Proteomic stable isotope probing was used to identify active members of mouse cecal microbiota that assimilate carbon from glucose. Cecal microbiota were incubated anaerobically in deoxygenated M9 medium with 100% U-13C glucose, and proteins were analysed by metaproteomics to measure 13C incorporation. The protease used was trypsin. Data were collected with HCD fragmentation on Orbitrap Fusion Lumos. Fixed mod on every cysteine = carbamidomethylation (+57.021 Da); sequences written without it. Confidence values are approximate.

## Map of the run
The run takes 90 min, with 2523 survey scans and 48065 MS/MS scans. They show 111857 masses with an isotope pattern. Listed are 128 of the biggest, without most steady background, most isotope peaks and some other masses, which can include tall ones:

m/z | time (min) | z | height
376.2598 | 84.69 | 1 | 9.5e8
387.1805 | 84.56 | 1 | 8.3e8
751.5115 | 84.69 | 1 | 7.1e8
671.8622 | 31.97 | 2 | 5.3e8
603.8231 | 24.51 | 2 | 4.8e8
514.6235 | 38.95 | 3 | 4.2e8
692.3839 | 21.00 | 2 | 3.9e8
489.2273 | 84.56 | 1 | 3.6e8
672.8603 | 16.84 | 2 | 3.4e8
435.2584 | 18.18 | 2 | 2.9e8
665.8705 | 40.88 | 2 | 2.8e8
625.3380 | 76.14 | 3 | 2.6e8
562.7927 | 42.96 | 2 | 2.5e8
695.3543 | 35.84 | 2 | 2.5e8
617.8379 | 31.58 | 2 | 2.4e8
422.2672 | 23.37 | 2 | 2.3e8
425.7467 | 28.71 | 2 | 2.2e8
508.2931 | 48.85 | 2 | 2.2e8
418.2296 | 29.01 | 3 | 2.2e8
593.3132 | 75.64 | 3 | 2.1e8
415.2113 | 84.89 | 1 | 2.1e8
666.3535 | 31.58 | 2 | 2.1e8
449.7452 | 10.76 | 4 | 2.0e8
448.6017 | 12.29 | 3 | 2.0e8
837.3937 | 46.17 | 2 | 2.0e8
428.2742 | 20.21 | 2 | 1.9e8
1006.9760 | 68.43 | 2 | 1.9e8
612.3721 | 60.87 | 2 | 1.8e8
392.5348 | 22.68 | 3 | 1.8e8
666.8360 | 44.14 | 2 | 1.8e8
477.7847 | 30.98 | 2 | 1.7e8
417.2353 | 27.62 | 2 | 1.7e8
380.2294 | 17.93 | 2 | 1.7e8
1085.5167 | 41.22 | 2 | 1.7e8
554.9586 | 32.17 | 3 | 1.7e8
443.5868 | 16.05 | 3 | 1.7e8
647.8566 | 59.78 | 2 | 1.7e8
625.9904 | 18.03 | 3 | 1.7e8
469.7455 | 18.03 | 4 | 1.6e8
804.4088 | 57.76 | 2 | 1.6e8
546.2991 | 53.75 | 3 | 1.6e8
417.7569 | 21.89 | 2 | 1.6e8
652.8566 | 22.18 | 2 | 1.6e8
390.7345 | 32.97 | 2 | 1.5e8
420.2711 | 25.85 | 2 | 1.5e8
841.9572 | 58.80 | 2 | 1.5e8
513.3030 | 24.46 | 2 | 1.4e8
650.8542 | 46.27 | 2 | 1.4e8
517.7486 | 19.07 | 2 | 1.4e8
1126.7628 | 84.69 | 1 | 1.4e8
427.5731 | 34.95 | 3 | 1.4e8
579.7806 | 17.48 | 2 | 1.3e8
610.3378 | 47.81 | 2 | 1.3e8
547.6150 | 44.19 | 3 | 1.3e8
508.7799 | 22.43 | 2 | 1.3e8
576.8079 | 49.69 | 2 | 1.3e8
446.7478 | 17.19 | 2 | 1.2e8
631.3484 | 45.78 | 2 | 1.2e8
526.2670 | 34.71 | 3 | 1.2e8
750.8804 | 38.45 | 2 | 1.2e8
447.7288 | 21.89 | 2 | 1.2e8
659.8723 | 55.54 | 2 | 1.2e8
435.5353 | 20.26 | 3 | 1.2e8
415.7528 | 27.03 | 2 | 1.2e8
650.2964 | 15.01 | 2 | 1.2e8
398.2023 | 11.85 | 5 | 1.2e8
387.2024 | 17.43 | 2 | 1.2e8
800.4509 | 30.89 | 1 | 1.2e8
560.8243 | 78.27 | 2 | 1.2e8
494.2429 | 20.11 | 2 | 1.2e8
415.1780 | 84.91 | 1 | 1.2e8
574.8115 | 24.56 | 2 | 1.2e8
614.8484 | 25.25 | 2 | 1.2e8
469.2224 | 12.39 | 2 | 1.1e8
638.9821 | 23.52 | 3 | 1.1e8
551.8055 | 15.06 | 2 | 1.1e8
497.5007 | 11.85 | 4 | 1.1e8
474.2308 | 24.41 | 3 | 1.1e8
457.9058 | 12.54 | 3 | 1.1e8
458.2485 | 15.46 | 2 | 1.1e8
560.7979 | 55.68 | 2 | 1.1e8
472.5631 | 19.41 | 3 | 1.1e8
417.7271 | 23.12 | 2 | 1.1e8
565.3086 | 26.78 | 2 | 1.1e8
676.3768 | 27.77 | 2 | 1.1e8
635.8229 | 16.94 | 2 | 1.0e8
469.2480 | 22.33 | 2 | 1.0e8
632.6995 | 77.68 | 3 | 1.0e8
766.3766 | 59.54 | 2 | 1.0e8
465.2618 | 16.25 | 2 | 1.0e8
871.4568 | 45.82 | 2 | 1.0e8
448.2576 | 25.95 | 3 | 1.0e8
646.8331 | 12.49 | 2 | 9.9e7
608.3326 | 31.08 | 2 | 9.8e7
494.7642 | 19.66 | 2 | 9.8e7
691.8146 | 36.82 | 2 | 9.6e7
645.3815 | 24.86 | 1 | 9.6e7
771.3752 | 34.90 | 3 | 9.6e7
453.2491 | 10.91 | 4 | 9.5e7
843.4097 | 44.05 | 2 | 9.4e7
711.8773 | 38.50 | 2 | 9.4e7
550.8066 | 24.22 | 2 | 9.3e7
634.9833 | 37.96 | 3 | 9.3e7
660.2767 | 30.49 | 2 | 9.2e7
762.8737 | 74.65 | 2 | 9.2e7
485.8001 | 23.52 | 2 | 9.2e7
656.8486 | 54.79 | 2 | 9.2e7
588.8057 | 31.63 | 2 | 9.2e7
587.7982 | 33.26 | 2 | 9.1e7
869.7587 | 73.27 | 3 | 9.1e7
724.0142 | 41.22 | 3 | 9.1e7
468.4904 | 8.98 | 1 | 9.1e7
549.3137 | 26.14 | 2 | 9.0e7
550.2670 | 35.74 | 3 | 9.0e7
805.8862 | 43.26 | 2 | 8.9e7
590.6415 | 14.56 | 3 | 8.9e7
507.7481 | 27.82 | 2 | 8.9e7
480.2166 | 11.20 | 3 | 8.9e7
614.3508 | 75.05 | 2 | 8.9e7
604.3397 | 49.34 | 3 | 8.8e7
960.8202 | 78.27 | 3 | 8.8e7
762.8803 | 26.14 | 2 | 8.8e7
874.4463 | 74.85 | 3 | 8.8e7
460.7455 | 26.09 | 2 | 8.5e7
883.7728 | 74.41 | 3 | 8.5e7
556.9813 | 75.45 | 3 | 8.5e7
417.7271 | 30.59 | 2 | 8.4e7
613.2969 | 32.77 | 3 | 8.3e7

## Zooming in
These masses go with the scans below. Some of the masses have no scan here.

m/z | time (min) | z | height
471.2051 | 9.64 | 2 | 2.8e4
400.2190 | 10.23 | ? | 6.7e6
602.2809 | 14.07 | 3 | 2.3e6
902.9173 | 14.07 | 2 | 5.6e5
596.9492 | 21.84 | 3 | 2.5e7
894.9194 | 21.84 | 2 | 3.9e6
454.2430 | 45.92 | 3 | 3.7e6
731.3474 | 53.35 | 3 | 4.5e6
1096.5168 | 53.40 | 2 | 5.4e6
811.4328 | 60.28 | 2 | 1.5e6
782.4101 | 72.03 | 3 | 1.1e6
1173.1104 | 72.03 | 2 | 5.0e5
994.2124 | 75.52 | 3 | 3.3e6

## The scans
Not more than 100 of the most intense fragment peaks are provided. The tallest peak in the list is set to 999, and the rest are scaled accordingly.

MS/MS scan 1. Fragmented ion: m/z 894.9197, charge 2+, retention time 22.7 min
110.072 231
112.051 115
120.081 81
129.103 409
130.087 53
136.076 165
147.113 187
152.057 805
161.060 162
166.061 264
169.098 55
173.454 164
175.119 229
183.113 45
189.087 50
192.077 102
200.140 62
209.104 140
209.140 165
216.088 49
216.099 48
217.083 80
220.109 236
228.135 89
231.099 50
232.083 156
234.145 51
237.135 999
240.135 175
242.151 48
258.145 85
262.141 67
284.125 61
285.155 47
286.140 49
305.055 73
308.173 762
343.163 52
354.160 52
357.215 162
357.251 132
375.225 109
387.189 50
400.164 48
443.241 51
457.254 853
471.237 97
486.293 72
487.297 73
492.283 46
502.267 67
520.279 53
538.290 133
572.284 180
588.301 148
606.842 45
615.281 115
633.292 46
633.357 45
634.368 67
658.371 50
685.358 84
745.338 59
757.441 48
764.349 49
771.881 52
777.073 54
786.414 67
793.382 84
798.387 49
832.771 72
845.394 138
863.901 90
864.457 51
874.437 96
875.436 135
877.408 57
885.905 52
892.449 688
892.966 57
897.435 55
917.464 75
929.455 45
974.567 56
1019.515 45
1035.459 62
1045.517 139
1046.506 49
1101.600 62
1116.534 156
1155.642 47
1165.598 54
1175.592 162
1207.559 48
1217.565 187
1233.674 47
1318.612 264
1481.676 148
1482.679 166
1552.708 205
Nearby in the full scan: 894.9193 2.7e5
Peptide matches: {"VHAYTGDQMTLDGPQR": "secure"}
Matched peaks:
y1: 175.12
y4: 457.25
y7: 786.41
y8: 917.46
y9: 1045.52
y12: 1318.61
y13: 1481.68
y14: 1552.71
y15^2: 845.39
b2: 237.14
b3: 308.17
b4: 471.24
b5: 572.28
b11: 1217.57
a2: 209.14
a4: 443.24
internal LDG: 286.14
internal TLDG: 387.19
H immonium: 110.07
Y immonium: 136.08
y13 isotope: 1482.68

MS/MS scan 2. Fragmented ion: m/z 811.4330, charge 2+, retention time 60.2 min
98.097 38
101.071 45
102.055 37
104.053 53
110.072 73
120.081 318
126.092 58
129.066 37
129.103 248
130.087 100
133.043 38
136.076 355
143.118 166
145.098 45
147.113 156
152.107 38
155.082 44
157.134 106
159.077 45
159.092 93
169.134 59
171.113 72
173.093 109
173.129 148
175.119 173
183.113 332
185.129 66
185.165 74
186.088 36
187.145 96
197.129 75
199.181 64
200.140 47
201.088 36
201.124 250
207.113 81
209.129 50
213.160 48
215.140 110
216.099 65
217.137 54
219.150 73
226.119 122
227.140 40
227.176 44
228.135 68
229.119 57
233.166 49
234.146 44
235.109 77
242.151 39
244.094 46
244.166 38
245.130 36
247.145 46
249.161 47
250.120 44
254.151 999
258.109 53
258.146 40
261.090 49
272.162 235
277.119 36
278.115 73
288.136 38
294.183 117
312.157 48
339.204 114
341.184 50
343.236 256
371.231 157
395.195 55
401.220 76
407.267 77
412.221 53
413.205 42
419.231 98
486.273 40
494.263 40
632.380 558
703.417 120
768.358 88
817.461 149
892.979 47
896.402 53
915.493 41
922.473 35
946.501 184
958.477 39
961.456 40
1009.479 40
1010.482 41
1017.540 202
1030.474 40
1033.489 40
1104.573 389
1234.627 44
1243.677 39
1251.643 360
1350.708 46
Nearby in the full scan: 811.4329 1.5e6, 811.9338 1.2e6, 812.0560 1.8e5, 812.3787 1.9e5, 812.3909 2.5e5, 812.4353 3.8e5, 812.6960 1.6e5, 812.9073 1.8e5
Peptide matches: {"VTAVFSAENAPQLFK": "secure"}
Matched peaks:
y1: 147.11
y2: 294.18
y3: 407.27
y5: 632.38
y6: 703.42
y7: 817.46
y8: 946.50
y9: 1017.54
y10: 1104.57
y11: 1251.64
y12: 1350.71
b2: 201.12
b3: 272.16
b4: 371.23
y1-H2O: 129.10
y1-NH3: 130.09
b2-H2O: 183.11
b3-H2O: 254.15
a2: 173.13
a3: 244.17
a4: 343.24
internal AV-CO: 143.12
internal TA-CO: 145.10
internal TA-H2O: 155.08
internal SA: 159.08
internal AV: 171.11
internal TA: 173.09
internal NA: 186.09
internal AE: 201.09
internal FS-CO: 207.11
internal EN-CO: 216.10
internal VF-CO: 219.15
internal PQ: 226.12
internal FS: 235.11
internal QL: 242.15
internal EN: 244.09
internal VF: 247.15
internal PQL: 339.20
internal TAVF: 419.23
internal PQLF: 486.27
Q immonium: 101.07
E immonium: 102.06
F immonium: 120.08

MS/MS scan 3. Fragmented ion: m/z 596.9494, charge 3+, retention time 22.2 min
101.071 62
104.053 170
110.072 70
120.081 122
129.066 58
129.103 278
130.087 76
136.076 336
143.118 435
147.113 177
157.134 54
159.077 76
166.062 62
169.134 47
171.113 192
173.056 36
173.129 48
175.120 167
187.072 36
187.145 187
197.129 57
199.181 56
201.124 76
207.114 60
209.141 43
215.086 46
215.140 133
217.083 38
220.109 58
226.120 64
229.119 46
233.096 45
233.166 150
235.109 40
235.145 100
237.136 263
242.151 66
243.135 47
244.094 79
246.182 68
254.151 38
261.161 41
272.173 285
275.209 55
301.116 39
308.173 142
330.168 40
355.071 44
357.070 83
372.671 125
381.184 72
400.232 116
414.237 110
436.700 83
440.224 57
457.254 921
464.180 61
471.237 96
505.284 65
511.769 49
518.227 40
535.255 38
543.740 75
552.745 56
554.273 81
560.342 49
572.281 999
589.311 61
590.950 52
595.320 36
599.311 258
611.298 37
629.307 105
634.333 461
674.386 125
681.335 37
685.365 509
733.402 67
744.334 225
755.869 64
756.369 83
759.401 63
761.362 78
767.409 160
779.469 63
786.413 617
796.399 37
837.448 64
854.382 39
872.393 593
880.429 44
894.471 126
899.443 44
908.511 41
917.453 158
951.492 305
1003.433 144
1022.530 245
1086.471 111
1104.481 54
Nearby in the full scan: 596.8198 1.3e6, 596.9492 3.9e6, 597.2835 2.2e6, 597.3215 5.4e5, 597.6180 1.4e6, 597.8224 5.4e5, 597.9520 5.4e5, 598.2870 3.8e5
The same neutral mass as scan 1, in a different charge state and at about the same time. Shared peaks include that scan's b2, b3, b4, b5, y1, y4, y7 and y8.
Peptide matches: {"VHAYTGDQMTLDGPQR": "secure"}
Matched peaks:
y1: 175.12
y3: 400.23
y4: 457.25
y6: 685.37
y7: 786.41
y8: 917.45
b2: 237.14
b3: 308.17
b4: 471.24
b5: 572.28
b6: 629.31
b7: 744.33
b7^2: 372.67
b8: 872.39
b8^2: 436.70
b9: 1003.43
b10: 1104.48
b10^2: 552.75
y4-NH3: 440.22
y8-H2O: 899.44
b5-H2O: 554.27
b6-H2O: 611.30
b8-H2O: 854.38
b10-H2O: 1086.47
b10-H2O^2: 543.74
a2: 209.14
p-H2O^3: 590.95
internal TG: 159.08
internal GD: 173.06
internal TL-CO: 187.15
internal TL-H2O: 197.13
internal LD-CO: 201.12
internal AY-CO: 207.11
internal MT-H2O: 215.09
internal TL: 215.14
internal PQ: 226.12
internal LD: 229.12
internal MT: 233.10
internal AY: 235.11
internal DQ: 244.09
internal GDQ: 301.12
internal TLD: 330.17
Q immonium: 101.07
M immonium: 104.05
H immonium: 110.07
Y immonium: 136.08

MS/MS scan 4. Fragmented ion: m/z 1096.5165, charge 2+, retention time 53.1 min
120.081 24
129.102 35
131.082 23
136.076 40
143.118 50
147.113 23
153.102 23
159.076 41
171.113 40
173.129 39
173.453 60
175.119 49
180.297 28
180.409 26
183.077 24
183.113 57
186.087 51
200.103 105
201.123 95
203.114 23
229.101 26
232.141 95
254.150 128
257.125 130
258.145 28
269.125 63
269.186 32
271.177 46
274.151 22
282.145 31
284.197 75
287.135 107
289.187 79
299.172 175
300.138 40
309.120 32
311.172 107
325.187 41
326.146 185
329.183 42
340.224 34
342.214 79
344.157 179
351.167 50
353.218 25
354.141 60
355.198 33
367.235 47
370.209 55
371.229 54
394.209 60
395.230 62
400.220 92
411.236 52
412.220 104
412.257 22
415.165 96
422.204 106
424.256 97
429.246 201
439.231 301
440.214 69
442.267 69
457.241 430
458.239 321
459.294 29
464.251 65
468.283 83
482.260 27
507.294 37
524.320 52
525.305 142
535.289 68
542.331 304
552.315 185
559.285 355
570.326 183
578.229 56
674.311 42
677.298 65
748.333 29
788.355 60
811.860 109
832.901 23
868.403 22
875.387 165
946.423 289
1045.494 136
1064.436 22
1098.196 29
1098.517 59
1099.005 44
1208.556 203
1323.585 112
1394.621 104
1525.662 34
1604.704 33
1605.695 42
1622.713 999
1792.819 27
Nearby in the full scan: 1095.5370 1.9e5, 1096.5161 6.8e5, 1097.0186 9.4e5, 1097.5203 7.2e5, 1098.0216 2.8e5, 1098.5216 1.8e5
Peptide matches: {"LSAQGIPMADYVASNDTPEGR": "secure"}
Matched peaks:
y1: 175.12
y2: 232.14
y4: 458.24
y5: 559.29
y6: 674.31
y7: 788.36
y8: 875.39
y9: 946.42
y10: 1045.49
y11: 1208.56
y12: 1323.59
y13: 1394.62
y14: 1525.66
y15: 1622.71
y15^2: 811.86
y16^2: 868.40
y17: 1792.82
b2: 201.12
b4: 400.22
b5: 457.24
b6: 570.33
y3-NH3: 344.16
y15-H2O: 1604.70
y15-NH3: 1605.70
b2-H2O: 183.11
b3-H2O: 254.15
b5-H2O: 439.23
b5-NH3: 440.21
b6-H2O: 552.32
a2: 173.13
a5: 429.25
a6: 542.33
internal SA-CO: 131.08
internal GI-CO: 143.12
internal SA: 159.08
internal GI: 171.11
internal QG: 186.09
internal AQ: 200.10
internal PM: 229.10
internal AQG: 257.13
internal VAS: 258.15
internal SAQ-H2O: 269.13
internal SAQ: 287.14
internal QGI: 299.17
internal PMA: 300.14
internal AQGI: 370.21
internal PMAD: 415.17
internal PMADY: 578.23
internal PMADYV: 677.30
Y immonium: 136.08

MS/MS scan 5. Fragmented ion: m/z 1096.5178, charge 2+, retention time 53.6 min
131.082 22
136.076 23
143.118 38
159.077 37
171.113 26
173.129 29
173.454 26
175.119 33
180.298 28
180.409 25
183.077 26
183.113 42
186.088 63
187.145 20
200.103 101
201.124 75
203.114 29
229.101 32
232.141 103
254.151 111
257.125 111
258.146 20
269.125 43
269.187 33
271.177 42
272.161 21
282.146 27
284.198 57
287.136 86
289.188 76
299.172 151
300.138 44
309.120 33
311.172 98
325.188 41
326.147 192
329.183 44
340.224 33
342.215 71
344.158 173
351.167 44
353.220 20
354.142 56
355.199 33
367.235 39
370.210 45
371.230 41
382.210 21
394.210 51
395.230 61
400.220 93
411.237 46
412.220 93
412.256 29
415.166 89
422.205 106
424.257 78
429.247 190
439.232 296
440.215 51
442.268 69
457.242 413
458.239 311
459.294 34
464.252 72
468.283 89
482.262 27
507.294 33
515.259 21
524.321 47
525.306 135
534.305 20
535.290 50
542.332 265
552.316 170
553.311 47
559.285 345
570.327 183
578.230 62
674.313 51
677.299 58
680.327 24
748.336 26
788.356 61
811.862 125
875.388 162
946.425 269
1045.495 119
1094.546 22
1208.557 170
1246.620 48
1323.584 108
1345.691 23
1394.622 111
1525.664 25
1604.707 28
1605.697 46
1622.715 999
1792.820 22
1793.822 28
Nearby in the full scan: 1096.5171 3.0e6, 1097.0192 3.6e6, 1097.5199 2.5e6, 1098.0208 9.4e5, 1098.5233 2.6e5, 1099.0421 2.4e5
The same precursor as scan 4 and at about the same time. Shared peaks include scan 4's y10, y11, y12, y13, y14, y15, y15^2 and y17.
Peptide matches: {"LSAQGIPMADYVASNDTPEGR": "secure"}
Matched peaks:
y1: 175.12
y2: 232.14
y4: 458.24
y5: 559.29
y6: 674.31
y7: 788.36
y8: 875.39
y9: 946.43
y10: 1045.50
y11: 1208.56
y12: 1323.58
y13: 1394.62
y14: 1525.66
y15: 1622.72
y15^2: 811.86
y17: 1792.82
b2: 201.12
b3: 272.16
b4: 400.22
b5: 457.24
b6: 570.33
b12: 1246.62
y3-NH3: 344.16
y15-H2O: 1604.71
y15-NH3: 1605.70
b2-H2O: 183.11
b3-H2O: 254.15
b4-H2O: 382.21
b5-H2O: 439.23
b5-NH3: 440.22
b6-H2O: 552.32
a2: 173.13
a5: 429.25
a6: 542.33
internal SA-CO: 131.08
internal GI-CO: 143.12
internal SA: 159.08
internal GI: 171.11
internal QG: 186.09
internal AQ: 200.10
internal PM: 229.10
internal AQG: 257.13
internal VAS: 258.15
internal SAQ-H2O: 269.13
internal SAQ: 287.14
internal QGI: 299.17
internal PMA: 300.14
internal AQGI: 370.21
internal PMAD: 415.17
internal PMADY: 578.23
internal PMADYV: 677.30
Y immonium: 136.08
y17 isotope: 1793.82

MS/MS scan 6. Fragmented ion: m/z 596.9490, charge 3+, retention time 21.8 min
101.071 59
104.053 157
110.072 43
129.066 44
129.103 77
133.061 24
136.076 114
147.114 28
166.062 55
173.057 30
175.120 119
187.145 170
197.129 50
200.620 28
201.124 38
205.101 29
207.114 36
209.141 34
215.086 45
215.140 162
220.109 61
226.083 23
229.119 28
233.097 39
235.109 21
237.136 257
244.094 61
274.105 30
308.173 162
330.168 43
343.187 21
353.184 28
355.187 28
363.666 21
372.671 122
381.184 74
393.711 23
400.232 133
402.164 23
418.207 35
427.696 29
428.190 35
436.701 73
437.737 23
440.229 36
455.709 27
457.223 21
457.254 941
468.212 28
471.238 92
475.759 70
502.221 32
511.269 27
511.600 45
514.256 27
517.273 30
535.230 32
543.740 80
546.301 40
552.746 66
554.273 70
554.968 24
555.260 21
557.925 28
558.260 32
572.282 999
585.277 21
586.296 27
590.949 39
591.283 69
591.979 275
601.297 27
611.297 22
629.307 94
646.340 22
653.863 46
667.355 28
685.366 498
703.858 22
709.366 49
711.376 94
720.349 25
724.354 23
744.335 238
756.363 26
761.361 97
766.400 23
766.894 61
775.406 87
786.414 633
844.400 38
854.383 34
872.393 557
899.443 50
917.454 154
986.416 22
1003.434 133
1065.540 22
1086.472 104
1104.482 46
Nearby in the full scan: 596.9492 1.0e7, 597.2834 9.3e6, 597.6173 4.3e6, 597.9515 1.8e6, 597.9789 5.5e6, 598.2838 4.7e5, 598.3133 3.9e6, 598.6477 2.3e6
Same neutral mass as scan 1, at another charge. Shared peaks include that scan's b2, b3, b4, b5, y1, y4, y7 and y8.
Peptide matches: {"VHAYTGDQMTLDGPQR": "secure"}
Matched peaks:
y1: 175.12
y3: 400.23
y3^2: 200.62
y4: 457.25
y6: 685.37
y6^2: 343.19
y7: 786.41
y7^2: 393.71
y8: 917.45
b2: 237.14
b3: 308.17
b4: 471.24
b5: 572.28
b6: 629.31
b7: 744.34
b7^2: 372.67
b8: 872.39
b8^2: 436.70
b9: 1003.43
b9^2: 502.22
b10: 1104.48
b10^2: 552.75
y4-NH3: 440.23
y5-NH3: 555.26
y6-H2O: 667.36
y8-H2O: 899.44
y9-H2O^2: 514.26
b5-H2O: 554.27
b6-H2O: 611.30
b7-H2O^2: 363.67
b8-H2O: 854.38
b8-H2O^2: 427.70
b8-NH3^2: 428.19
b9-NH3: 986.42
b10-H2O: 1086.47
b10-H2O^2: 543.74
a2: 209.14
a8: 844.40
p-H2O^3: 590.95
internal GD: 173.06
internal TL-CO: 187.15
internal TL-H2O: 197.13
internal LD-CO: 201.12
internal MT-CO: 205.10
internal AY-CO: 207.11
internal MT-H2O: 215.09
internal TL: 215.14
internal LD: 229.12
internal MT: 233.10
internal AY: 235.11
internal DQ: 244.09
internal TGD: 274.11
internal TLD: 330.17
internal TGDQ: 402.16
Q immonium: 101.07
M immonium: 104.05
H immonium: 110.07
Y immonium: 136.08
p-H2O^3 isotope: 591.28

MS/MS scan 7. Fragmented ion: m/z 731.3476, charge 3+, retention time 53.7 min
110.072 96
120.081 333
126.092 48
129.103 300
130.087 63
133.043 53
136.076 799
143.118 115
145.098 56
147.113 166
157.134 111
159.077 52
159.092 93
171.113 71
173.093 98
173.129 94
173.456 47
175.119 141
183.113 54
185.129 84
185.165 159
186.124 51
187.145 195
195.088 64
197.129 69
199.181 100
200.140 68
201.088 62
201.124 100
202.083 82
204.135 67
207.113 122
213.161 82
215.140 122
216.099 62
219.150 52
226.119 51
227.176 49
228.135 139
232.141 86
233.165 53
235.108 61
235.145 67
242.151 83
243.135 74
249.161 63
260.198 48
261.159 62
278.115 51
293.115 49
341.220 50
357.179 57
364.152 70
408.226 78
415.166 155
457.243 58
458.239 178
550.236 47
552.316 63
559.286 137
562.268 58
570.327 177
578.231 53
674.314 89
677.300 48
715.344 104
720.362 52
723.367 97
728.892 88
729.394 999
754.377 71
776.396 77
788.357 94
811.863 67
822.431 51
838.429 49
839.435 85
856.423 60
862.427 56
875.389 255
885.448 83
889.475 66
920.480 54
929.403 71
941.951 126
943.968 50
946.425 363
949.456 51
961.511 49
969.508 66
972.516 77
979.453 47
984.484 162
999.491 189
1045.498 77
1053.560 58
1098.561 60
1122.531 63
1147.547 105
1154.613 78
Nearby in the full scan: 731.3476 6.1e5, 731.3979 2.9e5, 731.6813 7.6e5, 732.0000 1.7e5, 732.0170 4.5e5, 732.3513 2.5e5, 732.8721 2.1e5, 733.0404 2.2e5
The same neutral mass as scan 5, in a different charge state and at about the same time. Shared peaks include scan 5's y4, y5, y6, y7, y8, y9, y10 and y15^2.
Peptide matches: {"LSAQGIPMADYVASNDTPEGR": "secure"}
Matched peaks:
y1: 175.12
y2: 232.14
y4: 458.24
y5: 559.29
y6: 674.31
y7: 788.36
y8: 875.39
y9: 946.43
y10: 1045.50
y15^2: 811.86
b2: 201.12
b5: 457.24
b6: 570.33
b10: 984.48
b11: 1147.55
y9-NH3: 929.40
b2-H2O: 183.11
b6-H2O: 552.32
a2: 173.13
internal PMAD: 415.17
internal PMADY: 578.23
internal PMADYV: 677.30
Y immonium: 136.08
Looks chimeric with: LNLHEIYGDFGGK (2+, m/z 731.87): y1 147.11, y2 204.14, b2 228.14, y3 261.16, b3 341.22, y4 408.23, y8 856.42, y10 1122.53

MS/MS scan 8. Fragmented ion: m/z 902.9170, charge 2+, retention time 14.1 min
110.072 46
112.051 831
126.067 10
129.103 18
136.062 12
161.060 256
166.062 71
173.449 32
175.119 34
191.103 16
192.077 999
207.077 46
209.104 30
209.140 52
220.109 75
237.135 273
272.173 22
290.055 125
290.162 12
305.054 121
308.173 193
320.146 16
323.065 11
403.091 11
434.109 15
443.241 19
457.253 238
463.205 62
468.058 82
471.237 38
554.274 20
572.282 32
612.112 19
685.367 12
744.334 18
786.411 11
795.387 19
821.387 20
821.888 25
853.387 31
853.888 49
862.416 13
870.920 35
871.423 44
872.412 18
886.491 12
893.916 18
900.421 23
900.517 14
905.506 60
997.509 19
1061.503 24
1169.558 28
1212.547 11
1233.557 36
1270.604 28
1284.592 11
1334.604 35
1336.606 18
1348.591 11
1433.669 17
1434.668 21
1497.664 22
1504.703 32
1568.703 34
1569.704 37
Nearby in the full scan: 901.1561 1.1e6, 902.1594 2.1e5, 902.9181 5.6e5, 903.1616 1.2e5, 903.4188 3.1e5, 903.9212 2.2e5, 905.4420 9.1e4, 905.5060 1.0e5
Relative to scan 3, this peptide measures about 15.99 Da heavier. The peaks in common include that scan's b3, b4, b5, b7, y1, y4, y6 and y7.
Peptide matches: {"VHAYTGDQM(ox)TLDGPQR": "secure"}
Matched peaks:
y1: 175.12
y4: 457.25
y6: 685.37
y7: 786.41
y9: 1061.50
y12: 1334.60
y13: 1497.66
y14: 1568.70
y15^2: 853.39
b2: 237.14
b3: 308.17
b4: 471.24
b5: 572.28
b7: 744.33
b11: 1233.56
b12: 1348.59
y9-CH4SO: 997.51
y11-CH4SO: 1169.56
y12-CH4SO: 1270.60
y13-CH4SO: 1433.67
y14-CH4SO: 1504.70
y15-CH4SO^2: 821.39
b3-H2O: 290.16
b5-H2O: 554.27
b12-CH4SO: 1284.59
a2: 209.14
a4: 443.24
p-CH4SO^2: 870.92
p-H2O^2: 893.92
H immonium: 110.07
y15-CH4SO^2 isotope: 821.89
y15^2 isotope: 853.89
p-CH4SO^2 isotope: 871.42
y13-CH4SO isotope: 1434.67
y14 isotope: 1569.70

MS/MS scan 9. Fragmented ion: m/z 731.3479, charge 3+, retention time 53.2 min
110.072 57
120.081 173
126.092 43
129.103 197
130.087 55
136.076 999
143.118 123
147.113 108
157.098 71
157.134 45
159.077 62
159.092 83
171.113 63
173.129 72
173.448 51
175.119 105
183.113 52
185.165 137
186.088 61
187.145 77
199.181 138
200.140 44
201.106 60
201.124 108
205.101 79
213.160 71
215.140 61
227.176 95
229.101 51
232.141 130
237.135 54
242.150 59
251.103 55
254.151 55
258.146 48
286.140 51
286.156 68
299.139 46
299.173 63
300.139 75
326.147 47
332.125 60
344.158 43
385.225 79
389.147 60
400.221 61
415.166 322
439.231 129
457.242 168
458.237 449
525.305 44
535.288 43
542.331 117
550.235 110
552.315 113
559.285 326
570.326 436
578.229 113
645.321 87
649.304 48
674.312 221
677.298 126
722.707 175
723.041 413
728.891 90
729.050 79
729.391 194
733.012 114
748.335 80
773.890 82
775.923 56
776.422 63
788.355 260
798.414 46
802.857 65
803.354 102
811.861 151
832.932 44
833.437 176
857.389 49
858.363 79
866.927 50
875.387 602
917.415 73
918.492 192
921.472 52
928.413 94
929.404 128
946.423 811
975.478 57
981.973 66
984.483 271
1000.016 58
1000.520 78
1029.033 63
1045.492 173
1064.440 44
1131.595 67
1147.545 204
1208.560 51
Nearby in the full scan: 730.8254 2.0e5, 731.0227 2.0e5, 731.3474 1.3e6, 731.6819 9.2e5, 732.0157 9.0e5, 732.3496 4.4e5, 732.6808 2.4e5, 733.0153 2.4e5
The same neutral mass as scan 5, in a different charge state and at about the same time. The peaks in common include that scan's y5, y6, y7, y8, y9, y10, y11 and y15^2.
Peptide matches: {"LSAQGIPMADYVASNDTPEGR": "secure"}
Matched peaks:
y1: 175.12
y2: 232.14
y4: 458.24
y5: 559.29
y6: 674.31
y7: 788.36
y8: 875.39
y9: 946.42
y10: 1045.49
y11: 1208.56
y15^2: 811.86
b2: 201.12
b4: 400.22
b5: 457.24
b6: 570.33
b8: 798.41
b10: 984.48
b11: 1147.55
y3-NH3: 344.16
y8-NH3: 858.36
y9-H2O: 928.41
y9-NH3: 929.40
y15-H2O^2: 802.86
y15-NH3^2: 803.35
b2-H2O: 183.11
b3-H2O: 254.15
b5-H2O: 439.23
b6-H2O: 552.32
a2: 173.13
a6: 542.33
internal GI-CO: 143.12
internal SA: 159.08
internal GI: 171.11
internal QG: 186.09
internal PM-CO: 201.11
internal PM: 229.10
internal VAS: 258.15
internal QGI: 299.17
internal PMA: 300.14
internal PMAD: 415.17
internal PMADY: 578.23
internal PMADYV: 677.30
Y immonium: 136.08

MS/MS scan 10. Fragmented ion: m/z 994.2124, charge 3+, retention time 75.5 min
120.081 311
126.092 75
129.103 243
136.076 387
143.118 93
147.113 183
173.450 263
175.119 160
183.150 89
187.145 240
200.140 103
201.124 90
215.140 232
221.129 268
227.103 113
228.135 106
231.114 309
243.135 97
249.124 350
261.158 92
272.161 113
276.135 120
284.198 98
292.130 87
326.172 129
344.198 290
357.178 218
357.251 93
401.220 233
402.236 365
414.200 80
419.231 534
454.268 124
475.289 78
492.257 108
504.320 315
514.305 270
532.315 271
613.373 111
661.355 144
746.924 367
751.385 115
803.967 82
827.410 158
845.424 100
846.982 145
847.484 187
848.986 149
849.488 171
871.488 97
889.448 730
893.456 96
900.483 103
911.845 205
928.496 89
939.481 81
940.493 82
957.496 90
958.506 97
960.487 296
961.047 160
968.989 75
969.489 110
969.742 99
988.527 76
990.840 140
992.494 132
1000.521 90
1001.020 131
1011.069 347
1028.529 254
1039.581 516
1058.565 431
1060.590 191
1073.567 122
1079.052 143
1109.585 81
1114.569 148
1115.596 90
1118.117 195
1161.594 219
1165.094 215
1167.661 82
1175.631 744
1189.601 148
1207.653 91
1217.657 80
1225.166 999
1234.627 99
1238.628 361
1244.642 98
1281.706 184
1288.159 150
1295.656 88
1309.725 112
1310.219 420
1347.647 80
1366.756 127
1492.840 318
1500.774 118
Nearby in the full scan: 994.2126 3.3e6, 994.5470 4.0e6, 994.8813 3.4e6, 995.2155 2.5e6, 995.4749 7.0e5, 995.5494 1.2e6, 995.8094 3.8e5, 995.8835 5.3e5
Peptide matches: {"FTIGIVDDVTNLSLPEVKPAPITSAPGTK": "secure"}
Matched peaks:
y1: 147.11
y4: 402.24
y7: 661.36
y9: 871.49
y11: 1039.58
y15: 1492.84
y15^2: 746.92
y17^2: 846.98
y20^2: 1011.07
y22^2: 1118.12
y23^2: 1175.63
y24^2: 1225.17
y25^2: 1281.71
y26^2: 1310.22
y27^2: 1366.76
b2: 249.12
b4: 419.23
b5: 532.32
y1-H2O: 129.10
y5-H2O^2: 228.14
b2-H2O: 231.11
b3-H2O: 344.20
b4-H2O: 401.22
b5-H2O: 514.31
b6-H2O: 613.37
a2: 221.13
a5: 504.32
internal TI-CO: 187.15
internal VT: 201.12
internal TI: 215.14
internal PE: 227.10
internal TIG: 272.16
internal IGI: 284.20
internal PEV: 326.17
internal TSAP: 357.18
internal PEVK: 454.27
F immonium: 120.08
y17^2 isotope: 847.48

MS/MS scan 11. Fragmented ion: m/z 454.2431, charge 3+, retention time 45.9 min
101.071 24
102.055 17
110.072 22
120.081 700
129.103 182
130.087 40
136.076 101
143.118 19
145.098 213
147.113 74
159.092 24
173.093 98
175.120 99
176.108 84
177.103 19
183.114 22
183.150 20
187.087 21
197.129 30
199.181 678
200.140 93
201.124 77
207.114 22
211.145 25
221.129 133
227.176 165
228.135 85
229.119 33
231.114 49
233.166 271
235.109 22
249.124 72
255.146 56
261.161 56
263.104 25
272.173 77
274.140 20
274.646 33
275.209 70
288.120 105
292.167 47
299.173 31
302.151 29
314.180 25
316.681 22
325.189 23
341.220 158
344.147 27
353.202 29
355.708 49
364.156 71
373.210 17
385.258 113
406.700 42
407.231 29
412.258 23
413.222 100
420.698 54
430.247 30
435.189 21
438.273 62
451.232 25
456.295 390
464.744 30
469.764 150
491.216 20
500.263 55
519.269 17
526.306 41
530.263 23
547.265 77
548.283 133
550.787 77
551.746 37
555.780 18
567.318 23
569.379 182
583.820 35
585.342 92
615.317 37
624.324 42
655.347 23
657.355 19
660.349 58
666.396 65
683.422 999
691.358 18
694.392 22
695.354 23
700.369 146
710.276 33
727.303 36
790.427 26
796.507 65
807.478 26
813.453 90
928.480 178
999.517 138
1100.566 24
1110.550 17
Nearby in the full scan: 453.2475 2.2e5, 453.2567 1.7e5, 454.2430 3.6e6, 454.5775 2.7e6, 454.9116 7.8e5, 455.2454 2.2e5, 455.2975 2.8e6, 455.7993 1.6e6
Peptide matches: {"IFTADIDFYKK": "secure"}
Matched peaks:
y1: 147.11
y2: 275.21
y3: 438.27
y4: 585.34
y5: 700.37
y6: 813.45
y6^2: 407.23
y7: 928.48
y7^2: 464.74
y8: 999.52
y8^2: 500.26
y9: 1100.57
y9^2: 550.79
y10^2: 624.32
b2: 261.16
y1-H2O: 129.10
y1-NH3: 130.09
y10-H2O^2: 615.32
b5-H2O: 530.26
a2: 233.17
internal TAD: 288.12
internal DID: 344.15
internal FTAD: 435.19
internal DIDF: 491.22
F immonium: 120.08
Y immonium: 136.08

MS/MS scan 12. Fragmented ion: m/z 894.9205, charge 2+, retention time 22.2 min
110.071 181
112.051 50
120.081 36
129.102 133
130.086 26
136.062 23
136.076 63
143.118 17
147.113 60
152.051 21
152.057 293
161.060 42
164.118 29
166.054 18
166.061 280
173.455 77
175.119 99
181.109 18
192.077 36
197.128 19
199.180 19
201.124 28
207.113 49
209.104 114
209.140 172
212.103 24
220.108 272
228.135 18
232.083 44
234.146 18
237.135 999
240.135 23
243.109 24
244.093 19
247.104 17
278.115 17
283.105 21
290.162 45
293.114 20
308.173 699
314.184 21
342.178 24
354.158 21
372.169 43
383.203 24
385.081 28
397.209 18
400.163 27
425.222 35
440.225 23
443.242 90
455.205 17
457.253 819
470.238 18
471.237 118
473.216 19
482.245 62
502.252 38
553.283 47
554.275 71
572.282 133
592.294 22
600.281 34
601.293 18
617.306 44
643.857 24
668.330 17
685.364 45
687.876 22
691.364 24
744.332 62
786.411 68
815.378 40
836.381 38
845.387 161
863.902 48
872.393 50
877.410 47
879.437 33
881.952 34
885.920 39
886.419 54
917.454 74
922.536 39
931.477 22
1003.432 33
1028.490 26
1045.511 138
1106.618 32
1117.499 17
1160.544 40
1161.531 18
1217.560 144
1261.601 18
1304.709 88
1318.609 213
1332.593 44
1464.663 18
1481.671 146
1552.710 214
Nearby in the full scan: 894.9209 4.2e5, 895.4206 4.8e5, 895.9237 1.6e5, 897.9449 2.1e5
The same neutral mass as scan 3, in a different charge state and at about the same time. Shared peaks include that scan's b7, b8, b9, y1, y4, y6, y7 and y8.
Peptide matches: {"VHAYTGDQMTLDGPQR": "secure"}
Matched peaks:
y1: 175.12
y4: 457.25
y6: 685.36
y7: 786.41
y8: 917.45
y9: 1045.51
y10: 1160.54
y12: 1318.61
y13: 1481.67
y14: 1552.71
y15^2: 845.39
b2: 237.14
b3: 308.17
b4: 471.24
b5: 572.28
b7: 744.33
b8: 872.39
b9: 1003.43
b11: 1217.56
b12: 1332.59
y3-NH3: 383.20
y4-NH3: 440.23
y9-NH3: 1028.49
y15-H2O^2: 836.38
b3-H2O: 290.16
b5-H2O: 554.28
b11-H2O^2: 600.28
a2: 209.14
a4: 443.24
p-H2O^2: 885.92
internal HA-CO: 181.11
internal HA: 209.10
internal DQ: 244.09
internal HAY: 372.17
internal HAYT: 473.22
H immonium: 110.07
Y immonium: 136.08
p-H2O^2 isotope: 886.42

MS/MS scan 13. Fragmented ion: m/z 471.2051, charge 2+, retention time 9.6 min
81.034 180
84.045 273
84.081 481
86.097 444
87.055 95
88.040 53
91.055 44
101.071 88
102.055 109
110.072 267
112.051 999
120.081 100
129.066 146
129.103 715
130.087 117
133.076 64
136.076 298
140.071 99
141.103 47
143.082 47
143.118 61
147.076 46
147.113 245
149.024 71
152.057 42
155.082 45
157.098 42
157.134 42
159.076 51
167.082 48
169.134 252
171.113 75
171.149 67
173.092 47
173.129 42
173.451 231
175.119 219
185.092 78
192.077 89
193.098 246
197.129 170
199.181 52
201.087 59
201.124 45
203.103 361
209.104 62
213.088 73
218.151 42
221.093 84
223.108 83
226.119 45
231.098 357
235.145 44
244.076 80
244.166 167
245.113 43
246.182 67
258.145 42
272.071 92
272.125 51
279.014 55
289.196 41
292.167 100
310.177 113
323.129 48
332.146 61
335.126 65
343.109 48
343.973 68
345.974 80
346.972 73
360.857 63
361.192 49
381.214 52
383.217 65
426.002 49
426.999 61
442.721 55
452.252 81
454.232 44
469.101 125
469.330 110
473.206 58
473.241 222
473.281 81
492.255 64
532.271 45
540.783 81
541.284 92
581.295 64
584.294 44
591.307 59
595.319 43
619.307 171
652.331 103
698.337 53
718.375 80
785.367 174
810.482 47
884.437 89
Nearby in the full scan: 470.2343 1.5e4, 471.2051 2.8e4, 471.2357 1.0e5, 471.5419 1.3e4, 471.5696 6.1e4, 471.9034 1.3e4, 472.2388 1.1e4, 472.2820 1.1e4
Peptide matches: {"ECAEAAYK": "probable"}
Matched peaks:
y1: 147.11
y2: 310.18
y3: 381.21
y4: 452.25
y5: 581.30
y6: 652.33
y1-H2O: 129.10
y1-NH3: 130.09
y2-H2O: 292.17
b2-H2O: 272.07
b3-H2O: 343.11
a1: 102.06
E-H2O immonium: 84.05
K-NH3 immonium: 84.08
Y immonium: 136.08
Looks chimeric with: TETPVVSNNSAHR (3+, m/z 471.24): y1 175.12, b2 231.10, b3 332.15, y3 383.22, y5 584.29, y6 698.34, y7 785.37, y8 884.44

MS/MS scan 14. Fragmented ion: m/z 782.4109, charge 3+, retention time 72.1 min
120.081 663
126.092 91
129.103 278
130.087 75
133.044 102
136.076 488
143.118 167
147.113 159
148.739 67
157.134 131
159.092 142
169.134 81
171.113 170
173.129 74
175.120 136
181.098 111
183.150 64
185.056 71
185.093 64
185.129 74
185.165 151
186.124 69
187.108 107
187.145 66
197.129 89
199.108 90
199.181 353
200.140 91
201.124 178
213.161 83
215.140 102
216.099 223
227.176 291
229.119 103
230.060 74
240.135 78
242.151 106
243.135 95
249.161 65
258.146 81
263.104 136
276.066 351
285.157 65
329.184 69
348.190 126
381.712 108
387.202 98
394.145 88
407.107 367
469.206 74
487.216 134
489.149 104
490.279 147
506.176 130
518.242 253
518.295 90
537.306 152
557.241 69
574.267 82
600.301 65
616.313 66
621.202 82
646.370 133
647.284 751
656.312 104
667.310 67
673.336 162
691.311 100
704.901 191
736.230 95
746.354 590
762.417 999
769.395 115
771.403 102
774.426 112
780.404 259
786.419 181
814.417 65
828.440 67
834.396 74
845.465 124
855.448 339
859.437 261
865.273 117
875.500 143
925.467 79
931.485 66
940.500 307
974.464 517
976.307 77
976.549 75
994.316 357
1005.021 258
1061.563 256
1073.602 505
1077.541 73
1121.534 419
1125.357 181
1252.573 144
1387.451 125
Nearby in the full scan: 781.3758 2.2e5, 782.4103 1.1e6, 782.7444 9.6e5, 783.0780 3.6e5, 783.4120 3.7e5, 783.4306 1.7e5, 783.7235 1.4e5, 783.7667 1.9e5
Peptide matches: {"VASMANVLPSSTNPTLPFGINSK": "secure"}
Matched peaks:
y1: 147.11
y3: 348.19
y5: 518.30
y7: 762.42
y7^2: 381.71
y8: 875.50
y9: 976.55
y10: 1073.60
y10^2: 537.31
y15^2: 780.40
b2: 171.11
b3: 258.15
b6: 574.27
b7: 673.34
b8: 786.42
y1-H2O: 129.10
y1-NH3: 130.09
y15-H2O^2: 771.40
y16-NH3^2: 828.44
b3-H2O: 240.14
b6-NH3: 557.24
b7-NH3: 656.31
b8-NH3: 769.40
a2: 143.12
internal ANV: 285.16
internal PSSTN: 487.22
internal PFGINS: 616.31
F immonium: 120.08

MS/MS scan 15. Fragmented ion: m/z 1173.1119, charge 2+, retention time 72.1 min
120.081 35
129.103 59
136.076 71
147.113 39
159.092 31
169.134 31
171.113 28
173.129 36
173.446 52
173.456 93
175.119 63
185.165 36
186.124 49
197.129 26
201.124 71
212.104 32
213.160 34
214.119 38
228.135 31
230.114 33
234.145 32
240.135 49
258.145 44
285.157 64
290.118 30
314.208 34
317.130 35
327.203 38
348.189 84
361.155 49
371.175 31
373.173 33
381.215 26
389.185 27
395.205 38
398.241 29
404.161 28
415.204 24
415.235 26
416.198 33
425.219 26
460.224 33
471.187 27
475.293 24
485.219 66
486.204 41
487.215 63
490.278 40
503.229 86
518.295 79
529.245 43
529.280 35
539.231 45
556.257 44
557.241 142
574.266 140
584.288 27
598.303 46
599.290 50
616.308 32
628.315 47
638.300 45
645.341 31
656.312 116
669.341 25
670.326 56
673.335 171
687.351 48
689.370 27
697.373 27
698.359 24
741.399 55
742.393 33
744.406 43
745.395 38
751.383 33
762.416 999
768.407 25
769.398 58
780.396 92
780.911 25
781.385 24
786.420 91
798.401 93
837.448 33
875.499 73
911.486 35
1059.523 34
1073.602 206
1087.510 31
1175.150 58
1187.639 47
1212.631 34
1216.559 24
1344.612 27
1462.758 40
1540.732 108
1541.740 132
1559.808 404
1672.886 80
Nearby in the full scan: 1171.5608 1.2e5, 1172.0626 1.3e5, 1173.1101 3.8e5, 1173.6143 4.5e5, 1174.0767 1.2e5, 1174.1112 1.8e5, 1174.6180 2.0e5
Same neutral mass as scan 14, in a different charge state and at about the same time. The peaks in common include scan 14's b7, b8, y1, y3, y5, y7, y8 and y10.
Peptide matches: {"VASMANVLPSSTNPTLPFGINSK": "secure"}
Matched peaks:
y1: 147.11
y2: 234.15
y3: 348.19
y5: 518.30
y7: 762.42
y8: 875.50
y10: 1073.60
y11: 1187.64
y14: 1462.76
y15: 1559.81
y16: 1672.89
b2: 171.11
b3: 258.15
b4: 389.19
b5: 460.22
b6: 574.27
b7: 673.34
b8: 786.42
y1-H2O: 129.10
y7-H2O: 744.41
y7-NH3: 745.40
b3-H2O: 240.14
b4-H2O: 371.18
b6-H2O: 556.26
b6-NH3: 557.24
b7-NH3: 656.31
b8-H2O: 768.41
b8-NH3: 769.40
a7: 645.34
internal VL-CO: 185.17
internal NV-CO: 186.12
internal NP: 212.10
internal VL: 213.16
internal NV: 214.12
internal IN: 228.14
internal ANV: 285.16
internal ASM: 290.12
internal MAN: 317.13
internal NVL: 327.20
internal ASMA: 361.16
internal PSST: 373.17
internal ANVL: 398.24
internal SMAN: 404.16
internal LPFG: 415.24
internal MANV: 416.20
internal PSSTN: 487.22
internal PFGIN: 529.28
internal PFGINS: 616.31
F immonium: 120.08

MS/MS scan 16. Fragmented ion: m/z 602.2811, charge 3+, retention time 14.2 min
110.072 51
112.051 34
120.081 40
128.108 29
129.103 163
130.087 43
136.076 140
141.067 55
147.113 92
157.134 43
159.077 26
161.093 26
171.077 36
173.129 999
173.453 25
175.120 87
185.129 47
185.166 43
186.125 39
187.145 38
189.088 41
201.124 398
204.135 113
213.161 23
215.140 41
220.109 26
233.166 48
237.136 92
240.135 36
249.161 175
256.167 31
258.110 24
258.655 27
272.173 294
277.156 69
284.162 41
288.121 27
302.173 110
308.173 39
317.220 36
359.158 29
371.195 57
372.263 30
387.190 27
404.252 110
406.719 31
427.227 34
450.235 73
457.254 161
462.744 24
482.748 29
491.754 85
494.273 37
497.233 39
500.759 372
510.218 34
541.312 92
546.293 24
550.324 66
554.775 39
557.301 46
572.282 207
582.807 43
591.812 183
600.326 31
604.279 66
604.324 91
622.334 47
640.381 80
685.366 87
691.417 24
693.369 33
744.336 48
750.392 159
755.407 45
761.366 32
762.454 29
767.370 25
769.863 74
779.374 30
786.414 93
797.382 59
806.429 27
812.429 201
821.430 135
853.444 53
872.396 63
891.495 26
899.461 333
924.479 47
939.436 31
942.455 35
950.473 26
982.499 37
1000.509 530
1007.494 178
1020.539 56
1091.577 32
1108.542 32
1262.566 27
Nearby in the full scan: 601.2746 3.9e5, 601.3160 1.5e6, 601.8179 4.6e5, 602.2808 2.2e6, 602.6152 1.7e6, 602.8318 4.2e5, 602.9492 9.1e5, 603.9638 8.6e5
The same neutral mass as scan 8, in a different charge state and at about the same time. Shared peaks include that scan's b2, b3, b5, b7, y1, y4, y6 and y7.
Peptide matches: {"VHAYTGDQM(ox)TLDGPQR": "probable"}
Matched peaks:
y1: 175.12
y4: 457.25
y6: 685.37
y7: 786.41
b2: 237.14
b3: 308.17
b5: 572.28
b7: 744.34
b8: 872.40
b9^2: 510.22
H immonium: 110.07
Y immonium: 136.08

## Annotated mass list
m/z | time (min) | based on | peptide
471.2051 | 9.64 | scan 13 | ECAEAAYK
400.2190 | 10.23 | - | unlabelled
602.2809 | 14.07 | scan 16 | VHAYTGDQM(ox)TLDGPQR
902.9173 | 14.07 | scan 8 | VHAYTGDQM(ox)TLDGPQR
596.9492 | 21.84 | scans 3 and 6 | VHAYTGDQMTLDGPQR
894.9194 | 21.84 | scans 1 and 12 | VHAYTGDQMTLDGPQR
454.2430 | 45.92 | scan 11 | IFTADIDFYKK
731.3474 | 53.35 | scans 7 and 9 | LSAQGIPMADYVASNDTPEGR
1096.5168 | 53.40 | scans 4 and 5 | LSAQGIPMADYVASNDTPEGR
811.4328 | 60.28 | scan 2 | VTAVFSAENAPQLFK
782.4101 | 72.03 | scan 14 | VASMANVLPSSTNPTLPFGINSK
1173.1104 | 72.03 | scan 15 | VASMANVLPSSTNPTLPFGINSK
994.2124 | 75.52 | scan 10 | FTIGIVDDVTNLSLPEVKPAPITSAPGTK